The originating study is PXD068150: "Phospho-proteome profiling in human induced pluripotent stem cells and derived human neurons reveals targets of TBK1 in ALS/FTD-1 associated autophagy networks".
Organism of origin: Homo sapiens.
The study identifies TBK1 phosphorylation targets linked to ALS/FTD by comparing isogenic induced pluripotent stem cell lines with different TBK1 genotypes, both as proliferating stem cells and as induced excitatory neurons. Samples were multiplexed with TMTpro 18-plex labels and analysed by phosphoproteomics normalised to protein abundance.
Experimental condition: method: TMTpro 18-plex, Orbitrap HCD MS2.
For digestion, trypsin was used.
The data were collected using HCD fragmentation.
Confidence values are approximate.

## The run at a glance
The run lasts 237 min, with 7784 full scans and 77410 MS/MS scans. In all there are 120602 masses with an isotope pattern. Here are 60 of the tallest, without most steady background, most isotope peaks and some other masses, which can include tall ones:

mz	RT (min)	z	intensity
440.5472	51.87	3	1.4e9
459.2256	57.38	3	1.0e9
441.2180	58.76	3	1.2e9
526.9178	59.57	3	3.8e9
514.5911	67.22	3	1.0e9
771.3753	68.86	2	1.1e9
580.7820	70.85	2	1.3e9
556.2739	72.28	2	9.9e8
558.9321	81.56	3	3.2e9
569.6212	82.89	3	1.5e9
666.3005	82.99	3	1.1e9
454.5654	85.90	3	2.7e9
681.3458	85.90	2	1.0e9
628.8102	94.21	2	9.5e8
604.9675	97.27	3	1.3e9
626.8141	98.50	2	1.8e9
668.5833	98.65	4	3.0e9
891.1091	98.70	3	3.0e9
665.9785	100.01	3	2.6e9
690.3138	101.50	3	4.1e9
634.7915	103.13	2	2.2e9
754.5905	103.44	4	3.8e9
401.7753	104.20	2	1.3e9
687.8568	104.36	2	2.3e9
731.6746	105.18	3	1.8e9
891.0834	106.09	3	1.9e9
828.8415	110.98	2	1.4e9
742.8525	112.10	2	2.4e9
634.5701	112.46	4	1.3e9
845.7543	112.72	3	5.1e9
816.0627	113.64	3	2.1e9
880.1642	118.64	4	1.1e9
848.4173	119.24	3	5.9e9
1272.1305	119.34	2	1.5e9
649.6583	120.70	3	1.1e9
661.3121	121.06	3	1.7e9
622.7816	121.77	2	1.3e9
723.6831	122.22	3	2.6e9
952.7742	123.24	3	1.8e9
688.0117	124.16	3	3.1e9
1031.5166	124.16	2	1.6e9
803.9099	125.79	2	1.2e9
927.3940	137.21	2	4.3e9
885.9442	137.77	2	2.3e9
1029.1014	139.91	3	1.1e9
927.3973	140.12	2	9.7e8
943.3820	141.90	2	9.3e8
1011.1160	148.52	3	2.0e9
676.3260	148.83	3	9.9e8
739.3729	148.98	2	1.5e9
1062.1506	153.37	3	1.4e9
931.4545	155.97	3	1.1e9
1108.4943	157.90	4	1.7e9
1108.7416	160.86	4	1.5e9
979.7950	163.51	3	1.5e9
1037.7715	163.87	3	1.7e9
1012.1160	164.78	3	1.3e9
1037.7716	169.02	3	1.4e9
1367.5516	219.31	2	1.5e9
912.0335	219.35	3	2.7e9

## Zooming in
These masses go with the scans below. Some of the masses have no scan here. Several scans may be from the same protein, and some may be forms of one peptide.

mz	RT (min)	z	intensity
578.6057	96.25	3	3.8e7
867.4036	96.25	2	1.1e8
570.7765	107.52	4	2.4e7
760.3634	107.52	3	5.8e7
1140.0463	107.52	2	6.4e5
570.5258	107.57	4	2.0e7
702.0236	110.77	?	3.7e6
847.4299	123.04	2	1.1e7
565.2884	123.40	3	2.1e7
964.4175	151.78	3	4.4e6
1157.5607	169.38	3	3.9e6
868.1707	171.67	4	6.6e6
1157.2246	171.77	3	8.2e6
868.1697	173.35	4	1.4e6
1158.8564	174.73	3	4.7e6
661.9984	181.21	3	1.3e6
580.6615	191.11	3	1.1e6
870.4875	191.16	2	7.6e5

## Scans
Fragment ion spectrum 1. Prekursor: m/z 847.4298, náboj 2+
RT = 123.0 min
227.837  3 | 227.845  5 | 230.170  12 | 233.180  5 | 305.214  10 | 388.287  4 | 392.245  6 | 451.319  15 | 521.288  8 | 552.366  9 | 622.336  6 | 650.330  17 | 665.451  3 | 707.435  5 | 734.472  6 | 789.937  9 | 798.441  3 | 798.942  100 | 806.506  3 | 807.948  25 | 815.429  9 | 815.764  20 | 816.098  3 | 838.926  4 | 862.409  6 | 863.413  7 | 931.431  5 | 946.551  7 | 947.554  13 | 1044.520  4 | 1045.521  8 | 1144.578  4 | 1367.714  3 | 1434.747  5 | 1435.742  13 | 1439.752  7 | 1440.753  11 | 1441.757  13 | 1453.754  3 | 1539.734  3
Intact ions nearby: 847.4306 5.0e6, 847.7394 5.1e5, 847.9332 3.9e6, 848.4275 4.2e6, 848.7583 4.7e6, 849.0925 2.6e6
Peak assignments:
mz,ion
305.214,whole tag
392.245,b(1)
451.319,y(1)
521.288,b(2)
552.366,y(2)
622.336,a(3)
650.330,b(3)
665.451,y(3)
734.472,y(4)-H3PO4
798.441,p-H3PO4^2+
815.429,y(4)-NH3
862.409,b(5)
863.413,b(5) isotope
931.431,b(6)-H3PO4
946.551,y(6)-H3PO4
1044.520,y(6)
Candidate: (tmtpro)-SEEPDS(ph)ITK(tmtpro) (prob. 99%)
From: E3 SUMO-protein ligase RanBP2 (RANBP2, P49792)

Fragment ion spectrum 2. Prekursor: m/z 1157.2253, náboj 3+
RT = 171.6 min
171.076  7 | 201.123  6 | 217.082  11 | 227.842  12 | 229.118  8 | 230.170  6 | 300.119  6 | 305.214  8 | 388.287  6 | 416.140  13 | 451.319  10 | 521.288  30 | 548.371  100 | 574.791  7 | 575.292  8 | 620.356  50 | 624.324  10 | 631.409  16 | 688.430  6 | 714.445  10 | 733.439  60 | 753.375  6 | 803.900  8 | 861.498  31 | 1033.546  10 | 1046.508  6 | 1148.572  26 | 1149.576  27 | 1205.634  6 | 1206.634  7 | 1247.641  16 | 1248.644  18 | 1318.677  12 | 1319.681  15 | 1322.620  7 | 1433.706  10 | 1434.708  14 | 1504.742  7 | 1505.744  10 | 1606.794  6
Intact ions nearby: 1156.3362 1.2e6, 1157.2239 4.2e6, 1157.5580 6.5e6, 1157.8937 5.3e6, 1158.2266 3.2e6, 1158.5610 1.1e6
Peak assignments:
mz,ion
201.123,EV-CO internal
217.082,SE internal
229.118,EV internal
305.214,whole tag
416.140,QGDD internal
451.319,y(1)
521.288,b(2)
548.371,y(2)
620.356,b(3)
631.409,y(3)-H3PO4
733.439,b(4)
861.498,b(5)
1033.546,b(7)
1046.508,y(6)
1148.572,b(8)
1149.576,b(8) isotope
1247.641,b(9)
1248.644,b(9) isotope
1318.677,b(10)
1319.681,b(10) isotope
1433.706,b(11)
1434.708,b(11) isotope
1504.742,b(12)
1505.744,b(12) isotope
Candidate: (tmtpro)-TDVIQGDDVADATSEVEVSSTSETT(ph)PK(tmtpro) (prob. 95%)
From: E3 SUMO-protein ligase RanBP2 (RANBP2, P49792)

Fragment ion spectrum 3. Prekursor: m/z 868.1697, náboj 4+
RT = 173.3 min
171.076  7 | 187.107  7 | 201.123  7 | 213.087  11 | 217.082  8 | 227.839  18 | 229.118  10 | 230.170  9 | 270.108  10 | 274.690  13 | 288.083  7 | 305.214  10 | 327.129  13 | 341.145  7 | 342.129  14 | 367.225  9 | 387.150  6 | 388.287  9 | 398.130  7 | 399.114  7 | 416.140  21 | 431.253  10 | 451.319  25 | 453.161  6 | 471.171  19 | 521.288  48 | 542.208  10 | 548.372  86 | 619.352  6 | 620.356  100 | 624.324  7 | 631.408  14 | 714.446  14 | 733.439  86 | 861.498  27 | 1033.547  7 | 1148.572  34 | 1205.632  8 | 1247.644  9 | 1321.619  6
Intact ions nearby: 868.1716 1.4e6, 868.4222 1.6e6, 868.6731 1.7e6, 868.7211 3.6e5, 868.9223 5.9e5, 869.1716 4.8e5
The same neutral mass as scan 2, in a different charge state, but 2 min later. Shared peaks include that scan's b(3), b(4), b(5), b(7), b(8), b(9), y(1) and y(2).
Peak assignments:
mz,ion
187.107,VS internal
201.123,EV-CO internal
217.082,SE internal
229.118,EV internal
274.690,y(2)^2+
288.083,GDD internal
305.214,whole tag
387.150,GDDV internal
416.140,QGDD internal
431.253,y(5)-H3PO4^2+
451.319,y(1)
521.288,b(2)
548.372,y(2)
620.356,b(3)
631.408,y(3)-H3PO4
733.439,b(4)
861.498,b(5)
1033.547,b(7)
1148.572,b(8)
1247.644,b(9)
1321.619,y(9)
Candidate: (tmtpro)-TDVIQGDDVADATSEVEVSSTSETT(ph)PK(tmtpro) (prob. 80%)
From: E3 SUMO-protein ligase RanBP2 (RANBP2, P49792), if the peptide is right

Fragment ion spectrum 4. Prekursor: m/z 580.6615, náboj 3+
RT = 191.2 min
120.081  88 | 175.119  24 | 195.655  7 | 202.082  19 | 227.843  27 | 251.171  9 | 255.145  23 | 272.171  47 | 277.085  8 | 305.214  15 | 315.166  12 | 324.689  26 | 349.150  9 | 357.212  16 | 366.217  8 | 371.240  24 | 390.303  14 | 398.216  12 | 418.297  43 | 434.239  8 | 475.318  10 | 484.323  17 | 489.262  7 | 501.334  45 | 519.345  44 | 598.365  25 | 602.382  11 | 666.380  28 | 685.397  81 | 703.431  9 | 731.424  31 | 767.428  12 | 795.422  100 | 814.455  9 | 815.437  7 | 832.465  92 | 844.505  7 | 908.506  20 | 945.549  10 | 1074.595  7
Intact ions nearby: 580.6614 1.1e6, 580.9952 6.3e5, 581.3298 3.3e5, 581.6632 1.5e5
Peak assignments:
mz,ion
120.081,imm(F)
175.119,y(1)
202.082,SN internal
255.145,y(2)-NH3
272.171,y(2)
277.085,M(ox)E internal
305.214,whole tag
315.166,SNI internal
349.150,FSN internal
371.240,y(3)
390.303,a(1)
418.297,b(1)
484.323,y(4)
501.334,b(2)-H2O
519.345,b(2)
598.365,y(5)
602.382,b(3)-CH4SO
666.380,b(3)
685.397,y(6)
731.424,b(4)-CH4SO
767.428,a(4)
795.422,b(4)
814.455,y(7)-H2O
815.437,y(7)-NH3
832.465,y(7)
844.505,b(5)-CH4SO
908.506,b(5)
945.549,y(8)
1074.595,y(9)
Candidate: (tmtpro)-ITM(ox)ELFSNIVPR (prob. 99%)
From: E3 SUMO-protein ligase RanBP2 (RANBP2, P49792)

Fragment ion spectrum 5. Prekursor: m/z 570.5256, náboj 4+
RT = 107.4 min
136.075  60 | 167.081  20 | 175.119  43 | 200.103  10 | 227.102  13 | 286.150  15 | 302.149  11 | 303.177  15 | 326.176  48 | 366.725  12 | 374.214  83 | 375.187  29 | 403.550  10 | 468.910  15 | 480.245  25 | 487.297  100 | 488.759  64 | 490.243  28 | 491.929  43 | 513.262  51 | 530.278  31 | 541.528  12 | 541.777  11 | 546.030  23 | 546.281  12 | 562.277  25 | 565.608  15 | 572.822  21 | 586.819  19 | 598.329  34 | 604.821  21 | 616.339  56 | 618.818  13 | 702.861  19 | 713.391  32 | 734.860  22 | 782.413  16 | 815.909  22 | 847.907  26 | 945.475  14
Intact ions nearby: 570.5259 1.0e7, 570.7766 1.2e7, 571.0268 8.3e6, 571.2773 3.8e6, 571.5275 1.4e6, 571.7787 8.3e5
Peak assignments:
mz,ion
136.075,imm(Y)
175.119,y(1)
200.103,AQ internal
227.102,PE internal
286.150,y(2)-NH3
303.177,y(2)
326.176,b(5)^3+
366.725,b(3)^2+
374.214,y(3)
375.187,b(6)^3+
480.245,b(5)-NH3^2+
487.297,y(4)
488.759,b(5)^2+
546.030,p-H3PO4^4+
546.281,p-H3PO4^4+ isotope
562.277,b(6)^2+
598.329,y(5)-H2O
616.339,y(5)
618.818,b(7)^2+
713.391,y(6)
734.860,b(9)-H3PO4^2+
782.413,y(7)-H3PO4
847.907,b(11)-H3PO4^2+
945.475,y(8)-H3PO4
Candidate: (tmtpro)-RRDEDM(ox)LYS(ph)PELAQR (prob. 99%)
From: WW domain-binding protein 11 (WBP11, Q9Y2W2)

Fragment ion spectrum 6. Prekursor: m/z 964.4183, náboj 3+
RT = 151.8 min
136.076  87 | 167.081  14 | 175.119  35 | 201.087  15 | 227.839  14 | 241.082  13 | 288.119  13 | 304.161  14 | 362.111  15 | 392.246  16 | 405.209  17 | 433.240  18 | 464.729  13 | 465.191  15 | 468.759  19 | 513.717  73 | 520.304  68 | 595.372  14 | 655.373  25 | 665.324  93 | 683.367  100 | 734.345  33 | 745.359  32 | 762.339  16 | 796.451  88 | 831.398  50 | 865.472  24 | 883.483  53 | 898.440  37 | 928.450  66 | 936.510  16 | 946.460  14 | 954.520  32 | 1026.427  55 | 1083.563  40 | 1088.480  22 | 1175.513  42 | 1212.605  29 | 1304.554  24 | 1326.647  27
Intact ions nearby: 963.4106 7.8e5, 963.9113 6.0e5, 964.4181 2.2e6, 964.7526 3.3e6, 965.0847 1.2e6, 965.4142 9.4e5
Peak assignments:
mz,ion
136.076,imm(Y)
175.119,y(1)
201.087,AE internal
288.119,SAE internal
304.161,y(2)
362.111,PPS(ph) internal
392.246,b(1)
405.209,y(3)
464.729,y(8)-H3PO4^2+
465.191,y(7)^2+
513.717,y(8)^2+
520.304,b(2)
655.373,a(3)
665.324,y(5)
683.367,b(3)
734.345,y(6)-H3PO4
796.451,b(4)
831.398,y(7)-H3PO4
865.472,b(5)-H2O
883.483,b(5)
928.450,y(8)-H3PO4
936.510,b(6)-H2O
954.520,b(6)
1026.427,y(8)
1083.563,b(7)
1088.480,y(9)-H3PO4
1175.513,y(10)-H3PO4
1212.605,b(8)
1304.554,y(11)-H3PO4
1326.647,b(9)
Candidate: (tmtpro)-SQYLSAEENYESC(cam)PPS(ph)PYTER (prob. 99%)
From: Low-density lipoprotein receptor-related protein 6 (LRP6, O75581)

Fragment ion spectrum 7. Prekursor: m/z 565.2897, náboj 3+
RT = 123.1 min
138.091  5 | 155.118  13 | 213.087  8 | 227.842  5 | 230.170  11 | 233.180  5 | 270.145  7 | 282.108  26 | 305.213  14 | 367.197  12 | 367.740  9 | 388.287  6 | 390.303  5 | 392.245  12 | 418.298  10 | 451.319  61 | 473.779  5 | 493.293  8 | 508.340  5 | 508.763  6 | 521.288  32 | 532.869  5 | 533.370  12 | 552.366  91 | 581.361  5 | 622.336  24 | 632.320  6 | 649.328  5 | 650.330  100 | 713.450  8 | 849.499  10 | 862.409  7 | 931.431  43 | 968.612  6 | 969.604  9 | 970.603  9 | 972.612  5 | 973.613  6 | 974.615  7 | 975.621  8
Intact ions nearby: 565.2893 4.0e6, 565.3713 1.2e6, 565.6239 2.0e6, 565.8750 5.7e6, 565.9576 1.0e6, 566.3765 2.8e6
Same neutral mass as scan 1, at another charge and at about the same time. The peaks in common include scan 1's b(1), b(2), b(3), b(5), y(1) and y(2).
Peak assignments:
mz,ion
213.087,PD internal
305.213,whole tag
367.740,y(4)-H3PO4^2+
392.245,b(1)
451.319,y(1)
473.779,y(6)-H3PO4^2+
493.293,a(2)
521.288,b(2)
552.366,y(2)
622.336,a(3)
632.320,b(3)-H2O
650.330,b(3)
849.499,y(5)-H3PO4
862.409,b(5)
931.431,b(6)-H3PO4
Candidate: (tmtpro)-SEEPDS(ph)ITK(tmtpro) (prob. 99%)
From: E3 SUMO-protein ligase RanBP2 (RANBP2, P49792)

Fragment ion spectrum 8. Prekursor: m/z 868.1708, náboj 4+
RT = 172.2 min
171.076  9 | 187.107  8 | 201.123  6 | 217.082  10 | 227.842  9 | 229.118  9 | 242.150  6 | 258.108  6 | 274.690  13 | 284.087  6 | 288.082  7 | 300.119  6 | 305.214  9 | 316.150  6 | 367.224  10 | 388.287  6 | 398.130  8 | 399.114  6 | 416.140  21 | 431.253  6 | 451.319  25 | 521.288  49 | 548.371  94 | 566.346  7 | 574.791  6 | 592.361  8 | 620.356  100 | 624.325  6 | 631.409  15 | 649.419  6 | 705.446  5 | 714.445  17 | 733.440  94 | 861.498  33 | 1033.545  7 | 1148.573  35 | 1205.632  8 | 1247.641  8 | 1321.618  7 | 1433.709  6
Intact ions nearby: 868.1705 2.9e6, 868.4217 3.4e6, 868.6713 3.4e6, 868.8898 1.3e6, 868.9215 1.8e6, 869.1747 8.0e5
Peak assignments:
mz,ion
187.107,VS internal
201.123,EV-CO internal
217.082,SE internal
229.118,EV internal
242.150,IQ internal
258.108,ADA internal
274.690,y(2)^2+
288.082,GDD internal
305.214,whole tag
316.150,SEV internal
416.140,QGDD internal
431.253,y(5)-H3PO4^2+
451.319,y(1)
521.288,b(2)
548.371,y(2)
592.361,a(3)
620.356,b(3)
631.409,y(3)-H3PO4
705.446,a(4)
733.440,b(4)
861.498,b(5)
1033.545,b(7)
1148.573,b(8)
1247.641,b(9)
1321.618,y(9)
1433.709,b(11)
Candidate: (tmtpro)-TDVIQGDDVADATSEVEVSSTSETT(ph)PK(tmtpro) (prob. 20%); or (tmtpro)-TDVIQGDDVADATSEVEVSSTS(ph)ETTPK(tmtpro) (prob. 20%); or (tmtpro)-TDVIQGDDVADATSEVEVSS(ph)TSETTPK(tmtpro) (prob. 15%); or (tmtpro)-TDVIQGDDVADATSEVEVS(ph)STSETTPK(tmtpro) (prob. 15%)
The site of the modification is ambiguous.
From: E3 SUMO-protein ligase RanBP2 (RANBP2, P49792), if the peptide is right

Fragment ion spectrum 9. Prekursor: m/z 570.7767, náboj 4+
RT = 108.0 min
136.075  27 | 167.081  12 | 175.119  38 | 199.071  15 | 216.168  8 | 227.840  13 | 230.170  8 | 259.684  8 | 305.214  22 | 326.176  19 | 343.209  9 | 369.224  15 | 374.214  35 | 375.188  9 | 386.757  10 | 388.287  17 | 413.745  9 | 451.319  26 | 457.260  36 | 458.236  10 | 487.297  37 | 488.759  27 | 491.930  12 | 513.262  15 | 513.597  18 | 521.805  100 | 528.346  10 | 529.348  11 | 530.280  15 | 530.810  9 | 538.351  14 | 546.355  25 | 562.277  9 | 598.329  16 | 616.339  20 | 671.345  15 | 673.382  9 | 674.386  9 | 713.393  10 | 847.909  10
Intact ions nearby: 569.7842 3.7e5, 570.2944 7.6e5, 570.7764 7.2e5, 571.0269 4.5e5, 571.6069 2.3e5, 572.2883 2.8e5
Peak assignments:
mz,ion
136.075,imm(Y)
175.119,y(1)
305.214,whole tag
326.176,b(5)^3+
374.214,y(3)
375.188,b(6)^3+
487.297,y(4)
488.759,b(5)^2+
562.277,b(6)^2+
598.329,y(5)-H2O
616.339,y(5)
713.393,y(6)
847.909,b(11)-H3PO4^2+
Candidate: (tmtpro)-RRDEDM(ox)LYS(ph)PELAQR selected as M+1 (prob. 85%)
From: WW domain-binding protein 11 (WBP11, Q9Y2W2)

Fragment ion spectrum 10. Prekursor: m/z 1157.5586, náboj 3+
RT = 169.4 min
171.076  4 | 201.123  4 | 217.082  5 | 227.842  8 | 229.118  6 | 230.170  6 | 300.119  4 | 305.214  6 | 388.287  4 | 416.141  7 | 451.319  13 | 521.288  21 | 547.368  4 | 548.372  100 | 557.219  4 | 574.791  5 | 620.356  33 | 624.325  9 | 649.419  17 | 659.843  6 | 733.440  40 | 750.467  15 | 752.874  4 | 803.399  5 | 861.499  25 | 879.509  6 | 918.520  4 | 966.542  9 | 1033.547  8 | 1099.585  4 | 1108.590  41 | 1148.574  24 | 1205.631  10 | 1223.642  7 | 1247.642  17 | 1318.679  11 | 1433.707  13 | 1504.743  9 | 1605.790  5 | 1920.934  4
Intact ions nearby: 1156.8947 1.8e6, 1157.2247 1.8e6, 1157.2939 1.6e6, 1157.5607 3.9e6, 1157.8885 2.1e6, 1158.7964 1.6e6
Peak assignments:
mz,ion
201.123,EV-CO internal
217.082,SE internal
229.118,EV internal
305.214,whole tag
416.141,QGDD internal
451.319,y(1)
521.288,b(2)
548.372,y(2)
620.356,b(3)
649.419,y(3)
733.440,b(4)
750.467,y(4)
861.499,b(5)
879.509,y(5)
918.520,b(6)
966.542,y(6)
1033.547,b(7)
1148.574,b(8)
1223.642,y(9)-H3PO4
1247.642,b(9)
1318.679,b(10)
1433.707,b(11)
1504.743,b(12)
1605.790,b(13)
1920.934,b(16)
Candidate: (tmtpro)-TDVIQGDDVADATSEVEVSS(ph)TSETTPK(tmtpro) selected as M+1 (prob. 40%); or (tmtpro)-TDVIQGDDVADATSEVEVS(ph)STSETTPK(tmtpro) selected as M+1 (prob. 40%); or (tmtpro)-TDVIQGDDVADATSEVEVSST(ph)SETTPK(tmtpro) selected as M+1 (prob. 15%)
The site of the modification is ambiguous.
From: E3 SUMO-protein ligase RanBP2 (RANBP2, P49792)

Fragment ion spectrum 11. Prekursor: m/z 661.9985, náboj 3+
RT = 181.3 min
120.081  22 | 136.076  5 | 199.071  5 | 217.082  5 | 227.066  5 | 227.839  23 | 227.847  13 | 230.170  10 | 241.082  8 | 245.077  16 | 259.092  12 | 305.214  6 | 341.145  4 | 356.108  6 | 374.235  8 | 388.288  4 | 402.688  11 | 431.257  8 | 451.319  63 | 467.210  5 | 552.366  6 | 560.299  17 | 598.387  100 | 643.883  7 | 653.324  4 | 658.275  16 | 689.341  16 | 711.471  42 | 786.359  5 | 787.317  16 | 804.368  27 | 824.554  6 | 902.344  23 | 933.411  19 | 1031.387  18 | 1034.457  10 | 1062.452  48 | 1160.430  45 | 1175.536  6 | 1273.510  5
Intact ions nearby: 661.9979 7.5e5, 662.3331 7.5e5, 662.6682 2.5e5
Peak assignments:
mz,ion
120.081,imm(F)
217.082,ED-CO internal
227.066,ED-H2O internal
241.082,EE-H2O internal
245.077,ED internal
259.092,EE internal
305.214,whole tag
431.257,b(2)-H3PO4
451.319,y(1)
560.299,b(3)-H3PO4
598.387,y(2)
658.275,b(3)
689.341,b(4)-H3PO4
711.471,y(3)
787.317,b(4)
804.368,b(5)-H3PO4
824.554,y(4)
902.344,b(5)
933.411,b(6)-H3PO4
1031.387,b(6)
1062.452,b(7)-H3PO4
1160.430,b(7)
1175.536,b(8)-H3PO4
1273.510,b(8)
Candidate: (tmtpro)-S(ph)GEEDEEILFK(tmtpro) (prob. 99%)
From: E3 SUMO-protein ligase RanBP2 (RANBP2, P49792)

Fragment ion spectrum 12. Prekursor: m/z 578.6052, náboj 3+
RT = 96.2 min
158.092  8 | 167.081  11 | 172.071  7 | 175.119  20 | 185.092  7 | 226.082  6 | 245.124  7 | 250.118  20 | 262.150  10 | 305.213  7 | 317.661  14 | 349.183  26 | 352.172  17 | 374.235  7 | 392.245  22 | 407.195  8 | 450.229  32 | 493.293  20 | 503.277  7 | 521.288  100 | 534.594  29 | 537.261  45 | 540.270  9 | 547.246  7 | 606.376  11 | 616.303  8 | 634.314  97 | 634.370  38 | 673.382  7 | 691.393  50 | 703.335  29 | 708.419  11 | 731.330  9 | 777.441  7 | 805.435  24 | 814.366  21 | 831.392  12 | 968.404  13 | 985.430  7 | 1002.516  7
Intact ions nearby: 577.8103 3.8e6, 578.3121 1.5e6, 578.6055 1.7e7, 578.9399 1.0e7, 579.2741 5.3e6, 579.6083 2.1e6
Peak assignments:
mz,ion
158.092,y(1)-NH3
167.081,PS-H2O internal
172.071,GN internal
175.119,y(1)
185.092,PS internal
245.124,y(2)-NH3
262.150,y(2)
305.213,whole tag
317.661,y(6)^2+
349.183,y(3)
352.172,y(7)-H3PO4^2+
392.245,b(1)
450.229,y(4)
493.293,a(2)
503.277,b(2)-H2O
521.288,b(2)
537.261,y(5)
606.376,a(3)
616.303,y(6)-H2O
634.314,y(6)
634.370,b(3)
673.382,b(4)-H2O
691.393,b(4)
703.335,y(7)-H3PO4
777.441,a(5)
805.435,b(5)
831.392,y(8)-H3PO4
1002.516,b(7)-H3PO4
Candidate: (tmtpro)-SELGNQS(ph)PSTSSR (prob. 99%)
From: Torsin-1A-interacting protein 1 (TOR1AIP1, Q5JTV8)

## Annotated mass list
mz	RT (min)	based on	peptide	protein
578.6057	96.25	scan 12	(tmtpro)-SELGNQS(ph)PSTSSR	TOR1AIP1
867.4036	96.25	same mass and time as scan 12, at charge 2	(tmtpro)-SELGNQS(ph)PSTSSR	TOR1AIP1
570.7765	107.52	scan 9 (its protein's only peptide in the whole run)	(tmtpro)-RRDEDM(ox)LYS(ph)PELAQR selected as M+1	WBP11 (rests on one peptide)
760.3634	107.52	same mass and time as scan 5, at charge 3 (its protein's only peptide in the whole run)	(tmtpro)-RRDEDM(ox)LYS(ph)PELAQR	WBP11 (rests on one peptide)
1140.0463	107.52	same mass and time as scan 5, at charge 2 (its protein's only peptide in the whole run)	(tmtpro)-RRDEDM(ox)LYS(ph)PELAQR	WBP11 (rests on one peptide)
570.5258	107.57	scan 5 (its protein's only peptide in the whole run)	(tmtpro)-RRDEDM(ox)LYS(ph)PELAQR	WBP11 (rests on one peptide)
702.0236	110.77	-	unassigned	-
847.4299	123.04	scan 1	(tmtpro)-SEEPDS(ph)ITK(tmtpro)	RANBP2
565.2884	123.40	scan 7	(tmtpro)-SEEPDS(ph)ITK(tmtpro)	RANBP2
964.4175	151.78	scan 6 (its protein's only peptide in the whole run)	(tmtpro)-SQYLSAEENYESC(cam)PPS(ph)PYTER	LRP6 (rests on one peptide)
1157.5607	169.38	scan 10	(tmtpro)-TDVIQGDDVADATSEVEVSS(ph)TSETTPK(tmtpro) selected as M+1 (site uncertain)	RANBP2
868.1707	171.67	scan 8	(tmtpro)-TDVIQGDDVADATSEVEVSSTSETT(ph)PK(tmtpro) (only a guess)	RANBP2, if the peptide is right
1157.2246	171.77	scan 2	(tmtpro)-TDVIQGDDVADATSEVEVSSTSETT(ph)PK(tmtpro)	RANBP2
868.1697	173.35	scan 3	(tmtpro)-TDVIQGDDVADATSEVEVSSTSETT(ph)PK(tmtpro) (uncertain)	RANBP2, if the peptide is right
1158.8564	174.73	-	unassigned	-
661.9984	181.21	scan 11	(tmtpro)-S(ph)GEEDEEILFK(tmtpro)	RANBP2
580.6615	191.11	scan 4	(tmtpro)-ITM(ox)ELFSNIVPR	RANBP2
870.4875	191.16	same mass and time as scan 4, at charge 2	(tmtpro)-ITM(ox)ELFSNIVPR	RANBP2

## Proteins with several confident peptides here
- Scans 1, 2, 4, 7, 10 and 11: 4 peptides of E3 SUMO-protein ligase RanBP2 (RANBP2, P49792). These scans cover residues 2480-2506, 2793-2801, 2925-2935 and 3080-3091 of its 3224 residues. Scans 3 and 8 may belong here too.